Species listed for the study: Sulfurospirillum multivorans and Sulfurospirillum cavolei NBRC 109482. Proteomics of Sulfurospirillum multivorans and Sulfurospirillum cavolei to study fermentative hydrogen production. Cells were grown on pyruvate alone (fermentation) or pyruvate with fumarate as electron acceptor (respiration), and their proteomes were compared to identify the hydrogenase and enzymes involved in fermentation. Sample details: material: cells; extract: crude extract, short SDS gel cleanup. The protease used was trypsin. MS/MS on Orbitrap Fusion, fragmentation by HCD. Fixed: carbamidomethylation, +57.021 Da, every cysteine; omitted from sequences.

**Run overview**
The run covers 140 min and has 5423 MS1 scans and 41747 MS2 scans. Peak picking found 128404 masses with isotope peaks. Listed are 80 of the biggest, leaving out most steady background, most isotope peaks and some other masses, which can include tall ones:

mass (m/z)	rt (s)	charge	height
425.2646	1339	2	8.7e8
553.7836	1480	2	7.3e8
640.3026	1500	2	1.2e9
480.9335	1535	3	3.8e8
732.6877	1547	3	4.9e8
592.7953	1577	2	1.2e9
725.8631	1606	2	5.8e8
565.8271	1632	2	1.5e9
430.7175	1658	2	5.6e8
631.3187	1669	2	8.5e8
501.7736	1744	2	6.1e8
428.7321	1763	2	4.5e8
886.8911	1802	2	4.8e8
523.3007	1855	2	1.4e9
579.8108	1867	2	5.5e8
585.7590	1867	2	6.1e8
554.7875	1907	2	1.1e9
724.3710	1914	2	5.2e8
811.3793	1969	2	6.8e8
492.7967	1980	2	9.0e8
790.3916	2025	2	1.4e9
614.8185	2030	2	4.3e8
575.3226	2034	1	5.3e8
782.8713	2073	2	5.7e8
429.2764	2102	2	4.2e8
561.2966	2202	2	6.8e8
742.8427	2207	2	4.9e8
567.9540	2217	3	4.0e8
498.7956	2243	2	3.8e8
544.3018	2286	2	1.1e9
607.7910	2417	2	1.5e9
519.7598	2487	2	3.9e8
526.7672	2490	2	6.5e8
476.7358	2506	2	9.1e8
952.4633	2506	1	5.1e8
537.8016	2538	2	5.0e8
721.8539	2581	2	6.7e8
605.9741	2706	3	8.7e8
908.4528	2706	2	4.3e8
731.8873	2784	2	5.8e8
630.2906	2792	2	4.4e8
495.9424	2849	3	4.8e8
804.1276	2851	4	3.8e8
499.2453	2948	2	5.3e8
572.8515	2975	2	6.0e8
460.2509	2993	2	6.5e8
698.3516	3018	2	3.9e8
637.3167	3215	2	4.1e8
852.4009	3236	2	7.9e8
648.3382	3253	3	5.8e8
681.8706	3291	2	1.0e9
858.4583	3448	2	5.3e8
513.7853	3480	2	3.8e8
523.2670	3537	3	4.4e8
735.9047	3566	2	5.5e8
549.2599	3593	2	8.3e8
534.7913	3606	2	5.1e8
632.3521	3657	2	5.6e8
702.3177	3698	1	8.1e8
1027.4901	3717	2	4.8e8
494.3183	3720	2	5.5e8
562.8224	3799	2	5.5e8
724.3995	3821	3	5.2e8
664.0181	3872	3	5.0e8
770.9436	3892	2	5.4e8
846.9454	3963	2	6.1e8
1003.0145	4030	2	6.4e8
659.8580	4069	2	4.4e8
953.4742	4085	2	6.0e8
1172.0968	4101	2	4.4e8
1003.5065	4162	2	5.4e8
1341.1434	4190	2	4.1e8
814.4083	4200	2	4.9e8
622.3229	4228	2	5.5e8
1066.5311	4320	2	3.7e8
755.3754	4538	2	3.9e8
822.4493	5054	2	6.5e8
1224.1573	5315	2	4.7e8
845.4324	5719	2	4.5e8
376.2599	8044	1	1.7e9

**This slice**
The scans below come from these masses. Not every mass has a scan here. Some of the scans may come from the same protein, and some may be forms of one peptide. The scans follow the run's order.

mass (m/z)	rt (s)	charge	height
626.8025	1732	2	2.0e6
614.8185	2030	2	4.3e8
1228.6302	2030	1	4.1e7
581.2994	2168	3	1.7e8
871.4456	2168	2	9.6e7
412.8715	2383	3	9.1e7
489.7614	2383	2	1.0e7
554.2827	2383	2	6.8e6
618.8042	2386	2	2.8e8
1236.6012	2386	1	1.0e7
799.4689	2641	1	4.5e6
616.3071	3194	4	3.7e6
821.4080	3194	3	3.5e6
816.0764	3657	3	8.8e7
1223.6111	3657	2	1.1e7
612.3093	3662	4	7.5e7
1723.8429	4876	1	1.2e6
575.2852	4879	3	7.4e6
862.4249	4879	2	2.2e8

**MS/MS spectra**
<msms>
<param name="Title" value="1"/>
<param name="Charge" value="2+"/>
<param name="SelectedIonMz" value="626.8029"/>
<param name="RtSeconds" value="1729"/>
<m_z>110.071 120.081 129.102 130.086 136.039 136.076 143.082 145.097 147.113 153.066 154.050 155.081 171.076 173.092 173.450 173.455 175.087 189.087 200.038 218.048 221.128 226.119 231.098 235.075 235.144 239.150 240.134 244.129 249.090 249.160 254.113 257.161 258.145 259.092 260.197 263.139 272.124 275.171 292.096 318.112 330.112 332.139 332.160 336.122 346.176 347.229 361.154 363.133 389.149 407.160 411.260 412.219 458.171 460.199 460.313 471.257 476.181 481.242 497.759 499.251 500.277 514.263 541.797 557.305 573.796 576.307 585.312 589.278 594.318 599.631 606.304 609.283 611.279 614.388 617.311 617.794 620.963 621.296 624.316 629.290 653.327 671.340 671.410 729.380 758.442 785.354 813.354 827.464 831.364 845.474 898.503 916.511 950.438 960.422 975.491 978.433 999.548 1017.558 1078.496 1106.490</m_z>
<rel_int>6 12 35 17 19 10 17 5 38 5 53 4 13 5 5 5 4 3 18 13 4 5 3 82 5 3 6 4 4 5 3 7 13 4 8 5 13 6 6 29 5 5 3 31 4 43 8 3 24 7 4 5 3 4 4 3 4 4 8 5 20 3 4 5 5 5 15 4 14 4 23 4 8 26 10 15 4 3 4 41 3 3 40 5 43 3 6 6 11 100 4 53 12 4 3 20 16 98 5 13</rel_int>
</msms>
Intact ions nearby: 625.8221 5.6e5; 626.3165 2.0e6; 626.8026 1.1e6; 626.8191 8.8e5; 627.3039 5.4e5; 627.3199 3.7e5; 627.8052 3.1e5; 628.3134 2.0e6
Annotation: y1 = 147.113, y2 = 275.171, y4 = 624.316, y7^2 = 497.759, b2 = 259.092, b4 = 514.263, b5 = 629.290, b6 = 831.364, b7 = 978.433, b8 = 1106.490, y1-H2O = 129.102, y1-NH3 = 130.086, y2-H2O = 257.161, y2-NH3 = 258.145, y4-H2O = 606.304, b5-H2O = 611.279, b6-H2O = 813.354, b7-H2O = 960.422, a2 = 231.098, a7 = 950.438, a8 = 1078.496, p-H2O^2 = 617.794, immonium F = 120.081
Proposed peptides: {"EEVRDW[Oxidation]FQK": 0.90}
Protein: Aldehyde oxidoreductase (SMUL_2101, A0AA86AMD8)

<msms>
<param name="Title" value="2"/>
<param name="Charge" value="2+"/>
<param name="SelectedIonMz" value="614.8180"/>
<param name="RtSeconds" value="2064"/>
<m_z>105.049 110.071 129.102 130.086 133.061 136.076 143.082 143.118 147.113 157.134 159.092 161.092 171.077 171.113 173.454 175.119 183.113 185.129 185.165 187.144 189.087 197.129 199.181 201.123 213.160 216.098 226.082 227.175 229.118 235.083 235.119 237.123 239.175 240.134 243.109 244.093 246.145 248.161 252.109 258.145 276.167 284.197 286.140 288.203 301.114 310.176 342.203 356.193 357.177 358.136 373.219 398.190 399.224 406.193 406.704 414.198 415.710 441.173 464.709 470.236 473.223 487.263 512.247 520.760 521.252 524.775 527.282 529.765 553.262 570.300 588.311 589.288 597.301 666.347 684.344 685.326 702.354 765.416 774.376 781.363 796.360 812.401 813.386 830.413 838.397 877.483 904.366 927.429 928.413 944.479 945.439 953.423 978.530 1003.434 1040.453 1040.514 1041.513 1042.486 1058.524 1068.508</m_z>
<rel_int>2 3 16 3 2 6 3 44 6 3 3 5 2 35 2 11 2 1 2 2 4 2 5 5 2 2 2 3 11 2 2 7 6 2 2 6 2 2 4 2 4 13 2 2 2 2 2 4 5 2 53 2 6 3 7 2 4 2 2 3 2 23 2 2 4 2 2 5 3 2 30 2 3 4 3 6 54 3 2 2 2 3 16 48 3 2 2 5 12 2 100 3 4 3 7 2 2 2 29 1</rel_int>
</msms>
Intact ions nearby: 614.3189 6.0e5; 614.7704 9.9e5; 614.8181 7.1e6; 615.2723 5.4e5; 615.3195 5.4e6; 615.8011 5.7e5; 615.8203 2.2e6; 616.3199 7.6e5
Annotation: y1 = 175.119, y2 = 276.167, y3 = 373.219, y4 = 487.263, y5 = 588.311, y6 = 702.354, y7 = 830.413, y7^2 = 415.710, y8 = 945.439, y8^2 = 473.223, y9 = 1058.524, y9^2 = 529.765, b2 = 171.113, b3 = 284.197, b4 = 399.224, b5 = 527.282, y3-NH3 = 356.193, y4-NH3 = 470.236, y5-H2O = 570.300, y6-H2O = 684.344, y6-NH3 = 685.326, y7-H2O = 812.401, y7-NH3 = 813.386, y7-H2O^2 = 406.704, y8-H2O = 927.429, y8-NH3 = 928.413, y8-NH3^2 = 464.709, y9-H2O = 1040.514, y9-H2O^2 = 520.760, y9-NH3^2 = 521.252, a2 = 143.118, int LL-CO = 199.181, int LD-CO = 201.123, int NT = 216.098, int LL = 227.175, int LD = 229.118, int QN = 243.109, int DQ = 244.093, int LLD = 342.203, int LDQ = 357.177, int DQN = 358.136, int TNPT = 414.198, y9-H2O iso1 = 1041.513
Proposed peptides: {"GLLDQNTNPTR": 0.99}
Protein: Aldehyde oxidoreductase (SMUL_2101, A0AA86AMD8)

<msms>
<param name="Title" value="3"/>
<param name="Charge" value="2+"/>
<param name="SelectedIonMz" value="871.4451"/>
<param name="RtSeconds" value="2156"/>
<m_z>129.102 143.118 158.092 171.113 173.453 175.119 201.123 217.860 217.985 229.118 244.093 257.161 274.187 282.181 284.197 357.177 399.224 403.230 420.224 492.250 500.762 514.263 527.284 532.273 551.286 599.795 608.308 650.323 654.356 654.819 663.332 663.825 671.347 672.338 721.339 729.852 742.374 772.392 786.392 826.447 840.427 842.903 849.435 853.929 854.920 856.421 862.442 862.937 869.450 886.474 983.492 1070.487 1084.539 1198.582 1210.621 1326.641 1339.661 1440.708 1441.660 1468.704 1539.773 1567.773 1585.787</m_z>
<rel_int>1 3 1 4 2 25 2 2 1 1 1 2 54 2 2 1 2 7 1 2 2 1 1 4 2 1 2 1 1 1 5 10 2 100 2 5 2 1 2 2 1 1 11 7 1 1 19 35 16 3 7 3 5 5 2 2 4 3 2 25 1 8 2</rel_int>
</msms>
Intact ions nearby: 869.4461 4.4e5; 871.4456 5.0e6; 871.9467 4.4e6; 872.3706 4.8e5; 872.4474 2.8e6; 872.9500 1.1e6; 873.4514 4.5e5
Against scan 2, this peptide measures about 513.25 Da heavier. The peaks in common include scan 2's b2, b3, b4, b5 and y1. Moved by the same mass, divided by the ion's charge: that scan's y3 to 886.474 (y7 here), y7^2 to 672.338 (y11^2 here), y8^2 to 729.852 (y12^2 here), y9^2 to 786.392 (y13^2 here).
Annotation: y1 = 175.119, y2 = 274.187, y3 = 403.230, y4 = 532.273, y7 = 886.474, y8^2 = 500.762, y9^2 = 551.286, y10^2 = 608.308, y11^2 = 672.338, y12^2 = 729.852, y13^2 = 786.392, b2 = 171.113, b3 = 284.197, b4 = 399.224, b5 = 527.284, b7 = 742.374, b8 = 856.421, b11 = 1210.621, b12 = 1339.661, b13 = 1468.704, b14 = 1567.773, y1-NH3 = 158.092, y2-NH3 = 257.161, y4-H2O = 514.263, y5-NH3 = 671.347, y6-NH3 = 772.392, y7-NH3 = 869.450, y8-NH3 = 983.492, y8-NH3^2 = 492.250, y9-NH3 = 1084.539, y10-NH3 = 1198.582, y10-NH3^2 = 599.795, y11-NH3 = 1326.641, y11-H2O^2 = 663.332, y11-NH3^2 = 663.825, y12-NH3 = 1441.660, y12-NH3^2 = 721.339, a2 = 143.118, a13 = 1440.708, a14 = 1539.773, p-H2O^2 = 862.442, p-NH3^2 = 862.937, int LD-CO = 201.123, int LD = 229.118, int DQ = 244.093, int LDQ = 357.177
Proposed peptides: {"GLLDQNTNPTREEVR": 0.99}
Protein: Aldehyde oxidoreductase (SMUL_2101, A0AA86AMD8)

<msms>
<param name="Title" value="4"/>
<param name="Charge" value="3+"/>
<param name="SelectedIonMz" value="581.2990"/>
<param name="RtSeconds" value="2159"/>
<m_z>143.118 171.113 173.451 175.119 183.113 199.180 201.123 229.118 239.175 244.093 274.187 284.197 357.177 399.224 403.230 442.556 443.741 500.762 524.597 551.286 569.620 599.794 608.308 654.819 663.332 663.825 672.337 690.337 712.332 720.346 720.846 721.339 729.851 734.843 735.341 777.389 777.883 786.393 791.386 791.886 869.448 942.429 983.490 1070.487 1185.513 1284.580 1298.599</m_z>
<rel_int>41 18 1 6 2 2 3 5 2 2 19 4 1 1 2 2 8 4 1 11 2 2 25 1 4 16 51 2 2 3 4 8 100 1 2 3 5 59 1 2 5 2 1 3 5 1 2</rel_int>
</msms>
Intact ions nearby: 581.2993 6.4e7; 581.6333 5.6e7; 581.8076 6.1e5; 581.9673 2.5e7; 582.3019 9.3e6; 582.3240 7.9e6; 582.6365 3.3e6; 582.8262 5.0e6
The same neutral mass as scan 3, in a different charge state and at about the same time. Recurring here: scan 3's y2, y3, y8^2, y9^2, y10^2, y11^2, y12^2 and y13^2.
Annotation: y1 = 175.119, y2 = 274.187, y3 = 403.230, y7^2 = 443.741, y8^2 = 500.762, y9^2 = 551.286, y10^2 = 608.308, y11^2 = 672.337, y12^2 = 729.851, y13^2 = 786.393, y13^3 = 524.597, b2 = 171.113, b3 = 284.197, b4 = 399.224, y7-NH3 = 869.448, y8-NH3 = 983.490, y10-NH3^2 = 599.794, y11-H2O^2 = 663.332, y11-NH3^2 = 663.825, y12-H2O^2 = 720.846, y12-NH3^2 = 721.339, y13-H2O^2 = 777.389, y13-NH3^2 = 777.883, a2 = 143.118, int LD-CO = 201.123, int LD = 229.118, int DQ = 244.093, int LDQ = 357.177
Proposed peptides: {"GLLDQNTNPTREEVR": 0.99}
Protein: Aldehyde oxidoreductase (SMUL_2101, A0AA86AMD8)

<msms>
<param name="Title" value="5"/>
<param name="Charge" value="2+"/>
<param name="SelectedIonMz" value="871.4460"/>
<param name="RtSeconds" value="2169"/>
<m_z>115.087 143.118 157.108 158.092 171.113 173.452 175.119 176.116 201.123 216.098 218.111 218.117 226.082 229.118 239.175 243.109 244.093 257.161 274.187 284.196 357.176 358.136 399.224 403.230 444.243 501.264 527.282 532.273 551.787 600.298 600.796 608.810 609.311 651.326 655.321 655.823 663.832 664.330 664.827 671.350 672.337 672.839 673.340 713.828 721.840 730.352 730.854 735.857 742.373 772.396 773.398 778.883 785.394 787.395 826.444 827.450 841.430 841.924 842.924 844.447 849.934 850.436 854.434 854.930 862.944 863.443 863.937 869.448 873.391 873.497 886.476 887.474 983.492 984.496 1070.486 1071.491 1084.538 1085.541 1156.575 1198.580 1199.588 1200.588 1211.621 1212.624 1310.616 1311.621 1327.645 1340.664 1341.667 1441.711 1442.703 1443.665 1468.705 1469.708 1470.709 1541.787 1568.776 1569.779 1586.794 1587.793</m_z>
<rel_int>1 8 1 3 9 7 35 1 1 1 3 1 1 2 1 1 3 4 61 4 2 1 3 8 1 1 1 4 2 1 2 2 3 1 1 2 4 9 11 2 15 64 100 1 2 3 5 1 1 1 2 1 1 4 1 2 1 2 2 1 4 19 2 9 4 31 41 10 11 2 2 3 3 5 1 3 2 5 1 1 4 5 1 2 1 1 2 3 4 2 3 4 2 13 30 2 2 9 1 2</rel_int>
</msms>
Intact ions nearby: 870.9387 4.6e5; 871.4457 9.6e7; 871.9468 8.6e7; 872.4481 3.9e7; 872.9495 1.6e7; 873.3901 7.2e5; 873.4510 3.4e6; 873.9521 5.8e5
Same precursor as scan 3 and at about the same time. The peaks in common include scan 3's b7, b13, y1, y2, y3, y4, y7 and y11^2.
Annotation: y1 = 175.119, y2 = 274.187, y3 = 403.230, y4 = 532.273, y7 = 886.476, y11^2 = 672.337, b2 = 171.113, b3 = 284.196, b4 = 399.224, b5 = 527.282, b7 = 742.373, b13 = 1468.705, y1-H2O = 157.108, y1-NH3 = 158.092, y2-NH3 = 257.161, y5-NH3 = 671.350, y6-NH3 = 772.396, y7-NH3 = 869.448, y8-NH3 = 983.492, y9-NH3 = 1084.538, y10-NH3 = 1198.580, a2 = 143.118, int LDQ = 357.176, int DQN = 358.136
Proposed peptides: {"GLLDQNTNPTREEVR": 0.99}
Protein: Aldehyde oxidoreductase (SMUL_2101, A0AA86AMD8)

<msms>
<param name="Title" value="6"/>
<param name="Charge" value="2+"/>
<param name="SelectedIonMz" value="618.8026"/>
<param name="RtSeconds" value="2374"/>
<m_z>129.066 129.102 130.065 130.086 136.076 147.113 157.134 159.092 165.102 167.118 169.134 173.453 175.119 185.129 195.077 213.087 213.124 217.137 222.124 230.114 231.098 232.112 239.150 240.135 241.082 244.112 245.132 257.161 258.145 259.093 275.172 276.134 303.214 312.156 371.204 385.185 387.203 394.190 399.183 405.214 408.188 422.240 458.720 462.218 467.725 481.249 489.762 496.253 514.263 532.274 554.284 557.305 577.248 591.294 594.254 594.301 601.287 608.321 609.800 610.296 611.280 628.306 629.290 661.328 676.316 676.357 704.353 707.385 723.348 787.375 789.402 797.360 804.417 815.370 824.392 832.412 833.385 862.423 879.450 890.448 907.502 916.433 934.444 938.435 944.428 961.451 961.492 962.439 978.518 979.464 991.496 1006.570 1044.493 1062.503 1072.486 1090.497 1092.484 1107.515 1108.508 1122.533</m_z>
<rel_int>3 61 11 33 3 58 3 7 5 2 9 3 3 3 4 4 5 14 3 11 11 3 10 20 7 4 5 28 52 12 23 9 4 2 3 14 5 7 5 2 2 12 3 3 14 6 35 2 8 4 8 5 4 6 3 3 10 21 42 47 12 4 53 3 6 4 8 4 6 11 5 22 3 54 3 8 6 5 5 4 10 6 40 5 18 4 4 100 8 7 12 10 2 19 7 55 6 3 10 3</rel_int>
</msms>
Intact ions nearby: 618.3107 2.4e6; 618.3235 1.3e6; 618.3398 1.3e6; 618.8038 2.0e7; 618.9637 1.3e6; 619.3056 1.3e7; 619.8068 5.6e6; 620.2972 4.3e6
Against scan 1, this peptide measures about 16.00 Da lighter. Shared peaks include scan 1's b2, b4, b5, y1 and y2. Moved by the same mass, divided by the ion's charge: that scan's b6 to 815.370, b7 to 962.439, b8 to 1090.497, y4 to 608.321, y7^2 to 489.762.
Annotation: y1 = 147.113, y2 = 275.172, y3 = 422.240, y4 = 608.321, y5 = 723.348, y6 = 879.450, y7 = 978.518, y7^2 = 489.762, y8^2 = 554.284, b2 = 259.093, b4 = 514.263, b5 = 629.290, b6 = 815.370, b6^2 = 408.188, b7 = 962.439, b8 = 1090.497, y1-H2O = 129.102, y1-NH3 = 130.086, y2-H2O = 257.161, y2-NH3 = 258.145, y3-NH3 = 405.214, y4-NH3 = 591.294, y6-NH3 = 862.423, y7-NH3 = 961.492, y7-NH3^2 = 481.249, b2-H2O = 241.082, b4-H2O = 496.253, b5-H2O = 611.280, b6-H2O = 797.360, b6-H2O^2 = 399.183, b7-H2O = 944.428, b8-H2O = 1072.486, a2 = 231.098, a6 = 787.375, a7 = 934.444, a8 = 1062.503, p-H2O^2 = 609.800, p-NH3^2 = 610.296, int FQ = 276.134, int VRD = 371.204, int WFQ = 462.218, immonium W = 159.092
Proposed peptides: {"EEVRDWFQK": 0.99}
Protein: Aldehyde oxidoreductase (SMUL_2101, A0AA86AMD8)

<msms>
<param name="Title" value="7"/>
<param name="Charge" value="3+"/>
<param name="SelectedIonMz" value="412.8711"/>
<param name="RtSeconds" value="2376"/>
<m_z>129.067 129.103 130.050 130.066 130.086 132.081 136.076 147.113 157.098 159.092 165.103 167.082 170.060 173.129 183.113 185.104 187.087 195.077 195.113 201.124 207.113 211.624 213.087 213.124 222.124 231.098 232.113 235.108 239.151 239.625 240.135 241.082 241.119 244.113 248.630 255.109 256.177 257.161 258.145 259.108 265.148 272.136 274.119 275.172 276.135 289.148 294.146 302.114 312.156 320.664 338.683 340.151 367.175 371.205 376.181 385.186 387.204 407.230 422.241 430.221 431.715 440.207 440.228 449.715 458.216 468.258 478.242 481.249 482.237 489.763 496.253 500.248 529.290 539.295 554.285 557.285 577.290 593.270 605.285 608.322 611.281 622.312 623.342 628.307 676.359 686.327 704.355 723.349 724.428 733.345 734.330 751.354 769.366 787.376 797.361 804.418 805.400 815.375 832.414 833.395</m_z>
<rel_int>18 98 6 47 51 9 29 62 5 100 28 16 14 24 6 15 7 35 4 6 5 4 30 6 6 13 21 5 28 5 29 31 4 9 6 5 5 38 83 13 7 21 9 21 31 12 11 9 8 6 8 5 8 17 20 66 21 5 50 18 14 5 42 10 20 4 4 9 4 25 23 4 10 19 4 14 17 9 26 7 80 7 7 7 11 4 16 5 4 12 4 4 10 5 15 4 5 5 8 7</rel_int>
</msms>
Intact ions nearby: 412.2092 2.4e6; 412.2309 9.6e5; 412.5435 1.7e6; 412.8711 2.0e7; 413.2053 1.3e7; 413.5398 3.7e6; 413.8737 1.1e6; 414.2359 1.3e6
The same neutral mass as scan 6, at another charge and at about the same time. Shared peaks include that scan's b6, y1, y2, y3, y4, y5, y7^2 and y8^2.
Annotation: y1 = 147.113, y2 = 275.172, y3 = 422.241, y3^2 = 211.624, y4 = 608.322, y5 = 723.349, y6^2 = 440.228, y7^2 = 489.763, y8^2 = 554.285, b6 = 815.375, y1-H2O = 129.103, y1-NH3 = 130.086, y2-H2O = 257.161, y2-NH3 = 258.145, y6-NH3^2 = 431.715, y7-NH3^2 = 481.249, b2-H2O = 241.082, b3-H2O = 340.151, b4-H2O = 496.253, b4-H2O^2 = 248.630, b5-H2O = 611.281, b6-H2O = 797.361, a2 = 231.098, a6 = 787.376, int VRD = 371.205, int RDW = 458.216, int EVRD = 500.248, int VRDW = 557.285, int RDWF = 605.285, immonium W = 159.092
Proposed peptides: {"EEVRDWFQK": 0.99}
Protein: Aldehyde oxidoreductase (SMUL_2101, A0AA86AMD8)

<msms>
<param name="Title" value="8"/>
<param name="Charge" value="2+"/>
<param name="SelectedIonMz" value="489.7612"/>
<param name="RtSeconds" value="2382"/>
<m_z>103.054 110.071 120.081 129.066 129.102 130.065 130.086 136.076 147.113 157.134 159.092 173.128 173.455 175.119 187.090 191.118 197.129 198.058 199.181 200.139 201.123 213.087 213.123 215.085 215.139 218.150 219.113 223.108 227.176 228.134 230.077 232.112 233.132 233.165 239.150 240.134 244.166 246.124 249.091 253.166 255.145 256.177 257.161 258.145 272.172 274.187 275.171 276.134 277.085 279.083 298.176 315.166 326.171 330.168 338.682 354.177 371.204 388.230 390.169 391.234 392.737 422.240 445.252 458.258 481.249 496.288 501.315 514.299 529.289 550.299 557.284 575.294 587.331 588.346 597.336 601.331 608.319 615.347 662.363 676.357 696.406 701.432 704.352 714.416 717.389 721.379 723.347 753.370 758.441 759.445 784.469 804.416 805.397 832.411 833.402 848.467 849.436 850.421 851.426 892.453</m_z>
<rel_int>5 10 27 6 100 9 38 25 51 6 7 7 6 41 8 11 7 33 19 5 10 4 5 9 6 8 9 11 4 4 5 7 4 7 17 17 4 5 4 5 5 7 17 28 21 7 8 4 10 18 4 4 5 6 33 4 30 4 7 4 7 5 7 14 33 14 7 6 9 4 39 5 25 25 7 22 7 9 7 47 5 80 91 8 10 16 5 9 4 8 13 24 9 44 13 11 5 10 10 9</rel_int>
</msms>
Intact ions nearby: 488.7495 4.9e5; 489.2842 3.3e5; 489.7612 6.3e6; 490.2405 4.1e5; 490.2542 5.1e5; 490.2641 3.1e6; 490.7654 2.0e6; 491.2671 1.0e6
Relative to scan 6, this peptide measures about 258.08 Da lighter. The peaks in common include scan 6's y1, y2, y3, y4 and y5. Shifted by that mass: scan 6's b4 to 256.177 (b2 here), b5 to 371.204 (b3 here), b6 to 557.284 (b4 here), b7 to 704.352 (b5 here), b8 to 832.411 (b6 here).
Annotation: y1 = 147.113, y2 = 275.171, y3 = 422.240, y4 = 608.319, y5 = 723.347, b2 = 256.177, b3 = 371.204, b4 = 557.284, b5 = 704.352, b6 = 832.411, y1-H2O = 129.102, y1-NH3 = 130.086, y2-H2O = 257.161, y2-NH3 = 258.145, b2-NH3 = 239.150, b3-NH3 = 354.177, a4 = 529.289, a5 = 676.357, a6 = 804.416, p-NH3^2 = 481.249, immonium F = 120.081, immonium W = 159.092
Proposed peptides: {"VRDWFQK": 0.98}
Protein: Aldehyde oxidoreductase (SMUL_2101, A0AA86AMD8)

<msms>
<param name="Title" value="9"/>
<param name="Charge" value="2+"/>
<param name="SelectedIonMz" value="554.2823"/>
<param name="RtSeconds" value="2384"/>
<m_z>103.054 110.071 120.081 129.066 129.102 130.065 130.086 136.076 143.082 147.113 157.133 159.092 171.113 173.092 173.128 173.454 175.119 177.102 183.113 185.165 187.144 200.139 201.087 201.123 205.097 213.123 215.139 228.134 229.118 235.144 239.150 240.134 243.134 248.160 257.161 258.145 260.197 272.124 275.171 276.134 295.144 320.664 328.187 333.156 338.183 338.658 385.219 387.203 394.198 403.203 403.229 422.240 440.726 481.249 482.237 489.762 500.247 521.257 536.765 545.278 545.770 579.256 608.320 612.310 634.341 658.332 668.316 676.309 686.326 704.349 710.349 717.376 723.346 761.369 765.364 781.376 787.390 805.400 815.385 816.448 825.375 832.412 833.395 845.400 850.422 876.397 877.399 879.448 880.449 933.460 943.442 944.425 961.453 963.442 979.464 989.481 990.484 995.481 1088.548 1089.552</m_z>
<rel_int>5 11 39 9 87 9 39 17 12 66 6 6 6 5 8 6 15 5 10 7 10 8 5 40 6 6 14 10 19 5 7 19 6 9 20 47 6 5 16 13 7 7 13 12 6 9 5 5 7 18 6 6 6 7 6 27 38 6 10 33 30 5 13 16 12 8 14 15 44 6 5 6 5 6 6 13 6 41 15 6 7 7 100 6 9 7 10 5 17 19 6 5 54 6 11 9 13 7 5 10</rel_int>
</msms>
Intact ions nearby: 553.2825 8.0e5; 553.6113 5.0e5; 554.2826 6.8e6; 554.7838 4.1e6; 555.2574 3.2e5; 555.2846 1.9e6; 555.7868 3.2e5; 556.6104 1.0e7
Compared with scan 6, this peptide measures about 129.04 Da lighter. Recurring here: that scan's y1, y2, y3, y4, y5, y6 and y7^2. Shifted by that mass: scan 6's b4 to 385.219 (b3 here), b5 to 500.247 (b4 here), b6 to 686.326 (b5 here), b7 to 833.395 (b6 here), b8 to 961.453 (b7 here).
Annotation: y1 = 147.113, y2 = 275.171, y3 = 422.240, y4 = 608.320, y5 = 723.346, y6 = 879.448, y7^2 = 489.762, b2 = 229.118, b3 = 385.219, b4 = 500.247, b5 = 686.326, b6 = 833.395, b7 = 961.453, y1-H2O = 129.102, y1-NH3 = 130.086, y2-H2O = 257.161, y2-NH3 = 258.145, y7-NH3^2 = 481.249, b4-H2O = 482.237, b5-H2O = 668.316, b6-H2O = 815.385, b7-H2O = 943.442, b7-NH3 = 944.425, a2 = 201.123, a5 = 658.332, a6 = 805.400, a7 = 933.460, p-H2O^2 = 545.278, p-NH3^2 = 545.770, int FQ = 276.134, immonium F = 120.081, immonium W = 159.092
Proposed peptides: {"EVRDWFQK": 0.99}
Protein: Aldehyde oxidoreductase (SMUL_2101, A0AA86AMD8)

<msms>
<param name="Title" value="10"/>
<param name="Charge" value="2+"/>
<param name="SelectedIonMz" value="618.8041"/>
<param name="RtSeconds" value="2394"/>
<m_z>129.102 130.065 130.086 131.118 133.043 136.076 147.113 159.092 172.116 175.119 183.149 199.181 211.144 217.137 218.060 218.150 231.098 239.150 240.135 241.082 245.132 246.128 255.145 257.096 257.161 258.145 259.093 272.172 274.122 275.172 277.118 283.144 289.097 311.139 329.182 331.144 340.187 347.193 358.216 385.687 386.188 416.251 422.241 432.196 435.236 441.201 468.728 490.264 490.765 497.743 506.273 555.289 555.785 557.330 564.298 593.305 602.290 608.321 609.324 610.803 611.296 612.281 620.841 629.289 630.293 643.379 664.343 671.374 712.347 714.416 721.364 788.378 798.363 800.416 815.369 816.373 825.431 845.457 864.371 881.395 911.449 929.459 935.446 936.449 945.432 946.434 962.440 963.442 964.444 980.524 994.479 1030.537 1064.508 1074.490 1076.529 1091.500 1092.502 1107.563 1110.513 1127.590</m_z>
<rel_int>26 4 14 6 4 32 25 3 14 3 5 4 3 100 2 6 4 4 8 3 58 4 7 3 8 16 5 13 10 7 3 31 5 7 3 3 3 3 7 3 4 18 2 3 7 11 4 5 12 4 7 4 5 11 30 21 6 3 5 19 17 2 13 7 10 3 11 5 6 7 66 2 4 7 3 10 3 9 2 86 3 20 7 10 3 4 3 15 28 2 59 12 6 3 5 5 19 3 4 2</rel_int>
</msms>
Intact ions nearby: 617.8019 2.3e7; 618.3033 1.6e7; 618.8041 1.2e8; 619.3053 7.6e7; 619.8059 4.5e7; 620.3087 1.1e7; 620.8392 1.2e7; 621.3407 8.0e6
Same neutral mass as scan 7, in a different charge state and at about the same time. Recurring here: scan 7's b6, y1, y2, y3 and y4.
Annotation: y1 = 147.113, y2 = 275.172, y3 = 422.241, y4 = 608.321, y8 = 1107.563, b2 = 259.093, b5 = 629.289, b6 = 815.369, b7 = 962.440, y1-H2O = 129.102, y1-NH3 = 130.086, y2-H2O = 257.161, y2-NH3 = 258.145, b2-H2O = 241.082, a2 = 231.098, immonium W = 159.092
Proposed peptides: {"EEVRDWFQK": 0.90}
Protein: Aldehyde oxidoreductase (SMUL_2101, A0AA86AMD8)

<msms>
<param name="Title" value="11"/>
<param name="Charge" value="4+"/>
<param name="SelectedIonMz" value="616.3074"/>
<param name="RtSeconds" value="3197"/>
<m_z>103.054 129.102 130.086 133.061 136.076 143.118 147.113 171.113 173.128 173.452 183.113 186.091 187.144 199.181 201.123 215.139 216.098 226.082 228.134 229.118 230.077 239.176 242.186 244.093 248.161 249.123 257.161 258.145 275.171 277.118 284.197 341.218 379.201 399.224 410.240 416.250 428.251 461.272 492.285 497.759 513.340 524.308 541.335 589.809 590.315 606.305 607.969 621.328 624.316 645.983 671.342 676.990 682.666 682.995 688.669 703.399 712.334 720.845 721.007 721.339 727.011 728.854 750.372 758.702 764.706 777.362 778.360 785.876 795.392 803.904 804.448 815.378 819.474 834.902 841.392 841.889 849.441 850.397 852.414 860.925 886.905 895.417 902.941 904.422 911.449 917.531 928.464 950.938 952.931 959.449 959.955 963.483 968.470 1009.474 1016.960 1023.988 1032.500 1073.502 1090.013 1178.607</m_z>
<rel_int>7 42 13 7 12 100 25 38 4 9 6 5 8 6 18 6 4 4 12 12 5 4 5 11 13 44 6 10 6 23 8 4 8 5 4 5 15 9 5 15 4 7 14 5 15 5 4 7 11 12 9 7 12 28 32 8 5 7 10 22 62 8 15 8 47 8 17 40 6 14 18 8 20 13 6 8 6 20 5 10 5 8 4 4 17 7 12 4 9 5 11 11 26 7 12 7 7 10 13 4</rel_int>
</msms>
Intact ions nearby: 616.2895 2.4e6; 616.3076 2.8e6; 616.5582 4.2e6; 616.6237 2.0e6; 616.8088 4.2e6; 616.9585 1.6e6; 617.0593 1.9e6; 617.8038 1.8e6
Relative to scan 1, the neutral mass is about 1209.61 Da heavier. The peaks in common include scan 1's y1, y2, y4 and y7^2.
Annotation: y1 = 147.113, y2 = 275.171, y4 = 624.316, y7^2 = 497.759, y12^2 = 803.904, y13^2 = 860.925, y14^2 = 911.449, y14^3 = 607.969, y15^2 = 968.470, y15^3 = 645.983, y16^2 = 1032.500, y16^3 = 688.669, y17^2 = 1090.013, y17^3 = 727.011, y18^3 = 764.706, b2 = 171.113, b3 = 284.197, b4 = 399.224, y1-H2O = 129.102, y1-NH3 = 130.086, y2-H2O = 257.161, y2-NH3 = 258.145, y4-H2O = 606.305, y12-NH3^2 = 795.392, y13-NH3^2 = 852.414, y14-NH3^2 = 902.941, y15-NH3^2 = 959.955, y16-NH3^2 = 1023.988, a2 = 143.118, int LD-CO = 201.123, int NT = 216.098, int LD = 229.118, int DQ = 244.093
Proposed peptides: {"GLLDQNTNPTREEVRDW[Oxidation]FQK": 0.70, "another sequence or form": 0.30}
Protein: Aldehyde oxidoreductase (SMUL_2101, A0AA86AMD8), if the peptide is right

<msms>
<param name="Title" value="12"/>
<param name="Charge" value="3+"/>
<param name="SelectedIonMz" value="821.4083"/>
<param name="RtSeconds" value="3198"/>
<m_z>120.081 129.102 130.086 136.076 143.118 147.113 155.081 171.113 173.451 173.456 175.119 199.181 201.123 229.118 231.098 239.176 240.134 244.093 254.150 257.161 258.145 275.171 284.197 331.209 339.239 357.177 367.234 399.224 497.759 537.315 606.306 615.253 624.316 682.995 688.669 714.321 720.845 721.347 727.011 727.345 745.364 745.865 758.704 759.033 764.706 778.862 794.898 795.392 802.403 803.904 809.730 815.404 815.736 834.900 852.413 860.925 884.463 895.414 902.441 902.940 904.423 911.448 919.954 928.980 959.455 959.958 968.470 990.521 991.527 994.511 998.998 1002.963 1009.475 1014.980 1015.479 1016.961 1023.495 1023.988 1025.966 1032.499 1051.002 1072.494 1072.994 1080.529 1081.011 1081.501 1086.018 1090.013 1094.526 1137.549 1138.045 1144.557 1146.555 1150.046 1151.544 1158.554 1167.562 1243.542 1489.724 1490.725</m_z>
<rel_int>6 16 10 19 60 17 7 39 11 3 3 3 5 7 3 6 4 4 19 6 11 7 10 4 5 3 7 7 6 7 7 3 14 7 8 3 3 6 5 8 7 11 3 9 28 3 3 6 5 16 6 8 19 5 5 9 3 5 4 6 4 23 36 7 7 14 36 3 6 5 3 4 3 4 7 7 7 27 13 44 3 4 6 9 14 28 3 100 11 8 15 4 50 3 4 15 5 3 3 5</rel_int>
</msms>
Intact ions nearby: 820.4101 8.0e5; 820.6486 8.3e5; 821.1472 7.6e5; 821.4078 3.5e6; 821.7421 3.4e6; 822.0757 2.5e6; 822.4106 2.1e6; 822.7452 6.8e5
Compared with scan 1, this peptide measures about 1209.61 Da heavier. Recurring here: that scan's y1, y2, y4 and y7^2.
Annotation: y1 = 147.113, y2 = 275.171, y4 = 624.316, y7 = 994.511, y7^2 = 497.759, y12^2 = 803.904, y13^2 = 860.925, y14^2 = 911.448, y15^2 = 968.470, y16^2 = 1032.499, y17^2 = 1090.013, y17^3 = 727.011, y18^2 = 1146.555, y18^3 = 764.706, y19^3 = 802.403, b2 = 171.113, b3 = 284.197, b4 = 399.224, b16^2 = 919.954, b18^2 = 1094.526, b19^2 = 1158.554, y1-H2O = 129.102, y1-NH3 = 130.086, y2-H2O = 257.161, y2-NH3 = 258.145, y4-H2O = 606.306, y12-H2O^2 = 794.898, y12-NH3^2 = 795.392, y13-NH3^2 = 852.413, y14-H2O^2 = 902.441, y14-NH3^2 = 902.940, y15-NH3^2 = 959.958, y16-H2O^2 = 1023.495, y16-NH3^2 = 1023.988, y17-H2O^2 = 1081.011, y17-NH3^2 = 1081.501, y18-H2O^2 = 1137.549, y18-NH3^2 = 1138.045, b18-NH3^2 = 1086.018, b19-NH3^2 = 1150.046, a2 = 143.118, p-H2O^3 = 815.404, p-NH3^3 = 815.736, int LD-CO = 201.123, int LD = 229.118, int DQ = 244.093, int LDQ = 357.177, immonium F = 120.081, y17^3 iso1 = 727.345
Proposed peptides: {"GLLDQNTNPTREEVRDW[Oxidation]FQK": 0.75, "another sequence or form": 0.25}
Protein: Aldehyde oxidoreductase (SMUL_2101, A0AA86AMD8), if the peptide is right

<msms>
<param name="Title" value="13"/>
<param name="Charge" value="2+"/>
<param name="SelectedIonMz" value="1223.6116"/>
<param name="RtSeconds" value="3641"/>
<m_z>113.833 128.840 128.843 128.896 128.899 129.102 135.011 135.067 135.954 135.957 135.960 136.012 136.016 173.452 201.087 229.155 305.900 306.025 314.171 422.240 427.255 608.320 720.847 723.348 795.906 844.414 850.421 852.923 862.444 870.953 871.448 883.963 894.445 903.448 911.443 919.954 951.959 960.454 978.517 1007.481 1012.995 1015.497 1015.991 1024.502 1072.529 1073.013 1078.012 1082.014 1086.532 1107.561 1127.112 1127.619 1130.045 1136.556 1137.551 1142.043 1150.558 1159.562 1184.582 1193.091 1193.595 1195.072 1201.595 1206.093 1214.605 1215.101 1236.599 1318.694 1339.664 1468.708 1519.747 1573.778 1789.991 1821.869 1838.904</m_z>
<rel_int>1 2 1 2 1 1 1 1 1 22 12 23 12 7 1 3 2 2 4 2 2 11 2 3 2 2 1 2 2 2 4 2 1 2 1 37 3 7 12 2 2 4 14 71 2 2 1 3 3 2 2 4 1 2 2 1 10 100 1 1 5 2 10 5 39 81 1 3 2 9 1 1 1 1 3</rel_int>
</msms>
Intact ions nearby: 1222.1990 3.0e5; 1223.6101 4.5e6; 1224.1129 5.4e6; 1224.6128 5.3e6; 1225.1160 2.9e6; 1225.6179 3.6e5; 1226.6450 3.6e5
Relative to scan 5, the neutral mass is about 704.33 Da heavier. Recurring here: scan 5's b13. Shifted by that mass, divided by the ion's charge: that scan's y2 to 978.517 (y7 here), y3 to 1107.561 (y8 here), y4 to 1236.599 (y9 here), y11^2 to 1024.502 (y16^2 here).
Annotation: y3 = 422.240, y4 = 608.320, y5 = 723.348, y7 = 978.517, y8 = 1107.561, y9 = 1236.599, y12^2 = 795.906, y13^2 = 852.923, y14^2 = 903.448, y16^2 = 1024.502, y17^2 = 1082.014, b12 = 1339.664, b13 = 1468.708, b15^2 = 862.444, b16 = 1838.904, b16^2 = 919.954, b17^2 = 1012.995, b18^2 = 1086.532, b19^2 = 1150.558, y1-H2O = 129.102, y12-NH3 = 1573.778, y13-NH3^2 = 844.414, y14-H2O^2 = 894.445, y15-NH3^2 = 951.959, y16-H2O^2 = 1015.497, y16-NH3^2 = 1015.991, y17-H2O^2 = 1073.013, y18-NH3^2 = 1130.045, b11-NH3 = 1193.595, b16-NH3 = 1821.869, b16-NH3^2 = 911.443, b18-NH3^2 = 1078.012, b19-NH3^2 = 1142.043, p-H2O^2 = 1214.605, p-NH3^2 = 1215.101
Proposed peptides: {"GLLDQNTNPTREEVRDWFQK": 0.99}
Protein: Aldehyde oxidoreductase (SMUL_2101, A0AA86AMD8)

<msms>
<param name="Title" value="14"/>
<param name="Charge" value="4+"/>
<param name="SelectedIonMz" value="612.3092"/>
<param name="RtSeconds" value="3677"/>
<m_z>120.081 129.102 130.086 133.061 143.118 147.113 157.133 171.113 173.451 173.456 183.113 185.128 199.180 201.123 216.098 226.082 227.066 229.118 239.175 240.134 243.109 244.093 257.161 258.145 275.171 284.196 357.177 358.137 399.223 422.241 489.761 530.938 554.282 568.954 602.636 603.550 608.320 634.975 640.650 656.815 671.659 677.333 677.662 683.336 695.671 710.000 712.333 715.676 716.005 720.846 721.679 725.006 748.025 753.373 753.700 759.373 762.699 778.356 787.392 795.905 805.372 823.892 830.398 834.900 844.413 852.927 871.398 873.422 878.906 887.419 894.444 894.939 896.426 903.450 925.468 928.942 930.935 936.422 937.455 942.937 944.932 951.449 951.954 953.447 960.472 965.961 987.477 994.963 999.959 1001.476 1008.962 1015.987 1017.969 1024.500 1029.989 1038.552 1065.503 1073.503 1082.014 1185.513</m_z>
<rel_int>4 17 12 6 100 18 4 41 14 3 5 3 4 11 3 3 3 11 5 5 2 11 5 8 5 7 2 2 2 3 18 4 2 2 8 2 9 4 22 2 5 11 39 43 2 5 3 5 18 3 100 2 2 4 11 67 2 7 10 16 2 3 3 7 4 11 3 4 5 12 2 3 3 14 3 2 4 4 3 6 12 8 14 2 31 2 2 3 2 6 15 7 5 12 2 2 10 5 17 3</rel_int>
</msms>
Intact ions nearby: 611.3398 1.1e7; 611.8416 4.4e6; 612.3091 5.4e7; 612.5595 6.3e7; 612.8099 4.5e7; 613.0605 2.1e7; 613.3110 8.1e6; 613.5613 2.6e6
The same neutral mass as scan 13, at another charge. Shared peaks include that scan's y3, y4, y12^2, y13^2, y14^2, y16^2 and y17^2.
Annotation: y1 = 147.113, y2 = 275.171, y3 = 422.241, y4 = 608.320, y7^2 = 489.761, y8^2 = 554.282, y12^2 = 795.905, y12^3 = 530.938, y13^2 = 852.927, y13^3 = 568.954, y14^2 = 903.450, y14^3 = 602.636, y15^2 = 960.472, y15^3 = 640.650, y16^2 = 1024.500, y16^3 = 683.336, y17^2 = 1082.014, y17^3 = 721.679, y18^3 = 759.373, b2 = 171.113, b3 = 284.196, b4 = 399.223, y1-H2O = 129.102, y1-NH3 = 130.086, y2-H2O = 257.161, y2-NH3 = 258.145, y12-NH3^2 = 787.392, y13-NH3^2 = 844.413, y14-H2O^2 = 894.444, y14-NH3^2 = 894.939, y15-NH3^2 = 951.954, y16-NH3^2 = 1015.987, y17-NH3^2 = 1073.503, a2 = 143.118, int LD-CO = 201.123, int NT = 216.098, int LD = 229.118, int QN = 243.109, int DQ = 244.093, int LDQ = 357.177, int DQN = 358.137, immonium F = 120.081
Proposed peptides: {"GLLDQNTNPTREEVRDWFQK": 0.99}
Protein: Aldehyde oxidoreductase (SMUL_2101, A0AA86AMD8)

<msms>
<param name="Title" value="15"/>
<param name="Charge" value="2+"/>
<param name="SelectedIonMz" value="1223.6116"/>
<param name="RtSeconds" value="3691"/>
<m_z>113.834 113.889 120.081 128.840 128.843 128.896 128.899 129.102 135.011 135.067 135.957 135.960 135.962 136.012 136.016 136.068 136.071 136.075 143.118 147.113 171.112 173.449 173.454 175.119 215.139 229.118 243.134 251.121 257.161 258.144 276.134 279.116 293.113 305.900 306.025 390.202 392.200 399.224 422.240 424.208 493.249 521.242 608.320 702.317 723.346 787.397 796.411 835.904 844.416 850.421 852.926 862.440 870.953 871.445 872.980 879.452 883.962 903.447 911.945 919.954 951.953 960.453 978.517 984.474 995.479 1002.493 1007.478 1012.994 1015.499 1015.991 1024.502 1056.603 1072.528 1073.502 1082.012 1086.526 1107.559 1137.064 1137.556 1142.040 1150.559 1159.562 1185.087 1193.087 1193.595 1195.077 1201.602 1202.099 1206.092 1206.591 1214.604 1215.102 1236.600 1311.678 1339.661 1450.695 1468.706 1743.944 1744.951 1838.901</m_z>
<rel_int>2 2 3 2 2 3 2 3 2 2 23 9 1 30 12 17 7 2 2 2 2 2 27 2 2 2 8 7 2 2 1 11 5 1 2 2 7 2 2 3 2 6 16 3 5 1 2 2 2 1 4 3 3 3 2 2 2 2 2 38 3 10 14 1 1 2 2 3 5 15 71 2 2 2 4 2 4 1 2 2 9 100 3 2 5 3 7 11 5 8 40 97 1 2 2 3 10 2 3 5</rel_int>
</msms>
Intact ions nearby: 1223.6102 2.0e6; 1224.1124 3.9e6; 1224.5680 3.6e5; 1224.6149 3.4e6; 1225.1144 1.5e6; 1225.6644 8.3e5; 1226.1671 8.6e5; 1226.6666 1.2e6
The same precursor as scan 13. Recurring here: that scan's y5, y7, y8, y9, y13^2, y14^2, y16^2 and y17^2.
Annotation: y1 = 147.113, y3 = 422.240, y4 = 608.320, y5 = 723.346, y6 = 879.452, y7 = 978.517, y8 = 1107.559, y9 = 1236.600, y13^2 = 852.926, y14^2 = 903.447, y16^2 = 1024.502, y17^2 = 1082.012, b2 = 171.112, b4 = 399.224, b12 = 1339.661, b13 = 1468.706, b15^2 = 862.440, b16 = 1838.901, b16^2 = 919.954, b17^2 = 1012.994, b18^2 = 1086.526, b19^2 = 1150.559, y1-H2O = 129.102, y2-H2O = 257.161, y2-NH3 = 258.144, y12-NH3^2 = 787.397, y13-NH3^2 = 844.416, y15-NH3^2 = 951.953, y16-H2O^2 = 1015.499, y16-NH3^2 = 1015.991, y17-NH3^2 = 1073.502, b11-NH3 = 1193.595, b13-H2O = 1450.695, b19-NH3^2 = 1142.040, a2 = 143.118, p-H2O^2 = 1214.604, p-NH3^2 = 1215.102, int LD = 229.118, int FQ = 276.134, immonium F = 120.081
Proposed peptides: {"GLLDQNTNPTREEVRDWFQK": 0.99}
Protein: Aldehyde oxidoreductase (SMUL_2101, A0AA86AMD8)

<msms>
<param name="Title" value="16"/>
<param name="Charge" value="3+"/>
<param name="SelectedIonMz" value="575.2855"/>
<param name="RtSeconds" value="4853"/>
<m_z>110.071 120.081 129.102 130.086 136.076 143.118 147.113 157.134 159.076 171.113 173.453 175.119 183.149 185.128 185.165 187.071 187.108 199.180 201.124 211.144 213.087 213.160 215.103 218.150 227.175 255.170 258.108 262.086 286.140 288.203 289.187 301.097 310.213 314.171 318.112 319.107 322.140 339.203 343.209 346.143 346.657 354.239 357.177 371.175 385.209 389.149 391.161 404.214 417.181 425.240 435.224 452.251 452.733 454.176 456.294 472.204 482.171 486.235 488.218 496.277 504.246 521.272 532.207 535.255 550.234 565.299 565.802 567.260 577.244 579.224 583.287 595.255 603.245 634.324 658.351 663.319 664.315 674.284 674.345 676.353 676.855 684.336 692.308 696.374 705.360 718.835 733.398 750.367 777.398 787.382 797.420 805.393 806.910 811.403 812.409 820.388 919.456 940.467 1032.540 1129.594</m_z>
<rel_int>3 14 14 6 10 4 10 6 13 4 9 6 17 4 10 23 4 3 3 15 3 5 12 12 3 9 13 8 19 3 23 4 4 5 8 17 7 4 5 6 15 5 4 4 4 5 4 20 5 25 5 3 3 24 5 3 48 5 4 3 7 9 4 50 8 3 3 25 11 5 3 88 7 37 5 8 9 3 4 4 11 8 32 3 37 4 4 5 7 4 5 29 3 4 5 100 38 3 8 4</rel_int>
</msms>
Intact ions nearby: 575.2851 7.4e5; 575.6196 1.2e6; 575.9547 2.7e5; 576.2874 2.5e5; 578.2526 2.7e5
Annotation: y1 = 147.113, y2 = 218.150, y3 = 289.187, y4 = 404.214, y5 = 535.255, y6 = 634.324, y7 = 705.360, y8 = 820.388, y9 = 919.456, y10 = 1032.540, y11 = 1129.594, y11^2 = 565.299, b2 = 262.086, b3 = 319.107, b4 = 482.171, b5 = 595.255, b6 = 692.308, b7 = 805.393, y1-H2O = 129.102, y1-NH3 = 130.086, y2-NH3 = 201.124, b3-H2O = 301.097, b5-H2O = 577.244, b7-H2O = 787.382, a4 = 454.176, a5 = 567.260, a6 = 664.315, a7 = 777.398, int AV-CO = 143.118, int TG = 159.076, int AV = 171.113, int IP-CO = 183.149, int LV-CO = 185.165, int DA = 187.071, int VD-CO = 187.108, int IP = 211.144, int LV = 213.160, int VD = 215.103, int DAA = 258.108, int VDA = 286.140, int PLV = 310.213, int MDA = 318.112, int TGY = 322.140, int VMD = 346.143, int VDAV = 385.209, int MDAA = 389.149, int DAVM = 417.181, int PLVD = 425.240, int TGYI = 435.224, int PLVDA = 496.277, immonium Y = 136.076, y11^2 iso1 = 565.802
Proposed peptides: {"CTGYIPLVDAVMDAAK": 0.99}
Protein: Aldehyde oxidoreductase (SMUL_2101, A0AA86AMD8)

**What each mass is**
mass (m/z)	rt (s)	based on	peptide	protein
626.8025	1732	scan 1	EEVRDW[Oxidation]FQK	Aldehyde oxidoreductase (A0AA86AMD8)
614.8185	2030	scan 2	GLLDQNTNPTR	Aldehyde oxidoreductase (A0AA86AMD8)
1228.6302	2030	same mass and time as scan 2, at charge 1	GLLDQNTNPTR	Aldehyde oxidoreductase (A0AA86AMD8)
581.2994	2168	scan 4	GLLDQNTNPTREEVR	Aldehyde oxidoreductase (A0AA86AMD8)
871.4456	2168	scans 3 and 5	GLLDQNTNPTREEVR	Aldehyde oxidoreductase (A0AA86AMD8)
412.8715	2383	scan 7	EEVRDWFQK	Aldehyde oxidoreductase (A0AA86AMD8)
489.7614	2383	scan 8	VRDWFQK	Aldehyde oxidoreductase (A0AA86AMD8)
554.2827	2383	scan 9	EVRDWFQK	Aldehyde oxidoreductase (A0AA86AMD8)
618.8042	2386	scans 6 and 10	EEVRDWFQK	Aldehyde oxidoreductase (A0AA86AMD8)
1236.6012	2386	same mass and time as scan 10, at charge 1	EEVRDWFQK	Aldehyde oxidoreductase (A0AA86AMD8)
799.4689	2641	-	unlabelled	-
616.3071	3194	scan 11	GLLDQNTNPTREEVRDW[Oxidation]FQK (uncertain)	Aldehyde oxidoreductase (A0AA86AMD8), if the peptide is right
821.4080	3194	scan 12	GLLDQNTNPTREEVRDW[Oxidation]FQK (uncertain)	Aldehyde oxidoreductase (A0AA86AMD8), if the peptide is right
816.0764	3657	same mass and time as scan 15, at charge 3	GLLDQNTNPTREEVRDWFQK	Aldehyde oxidoreductase (A0AA86AMD8)
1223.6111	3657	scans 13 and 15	GLLDQNTNPTREEVRDWFQK	Aldehyde oxidoreductase (A0AA86AMD8)
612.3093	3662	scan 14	GLLDQNTNPTREEVRDWFQK	Aldehyde oxidoreductase (A0AA86AMD8)
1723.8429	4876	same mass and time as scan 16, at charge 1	CTGYIPLVDAVMDAAK	Aldehyde oxidoreductase (A0AA86AMD8)
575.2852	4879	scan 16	CTGYIPLVDAVMDAAK	Aldehyde oxidoreductase (A0AA86AMD8)
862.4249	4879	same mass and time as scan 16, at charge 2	CTGYIPLVDAVMDAAK	Aldehyde oxidoreductase (A0AA86AMD8)

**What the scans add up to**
- Scans 1, 2, 3, 4, 5, 6, 7, 8, 9, 10, 13, 14, 15 and 16: 7 peptides of Aldehyde oxidoreductase (SMUL_2101, A0AA86AMD8). These scans cover residues 113-132 and 139-154 of its 906 residues. Scans 11 and 12 may belong here too.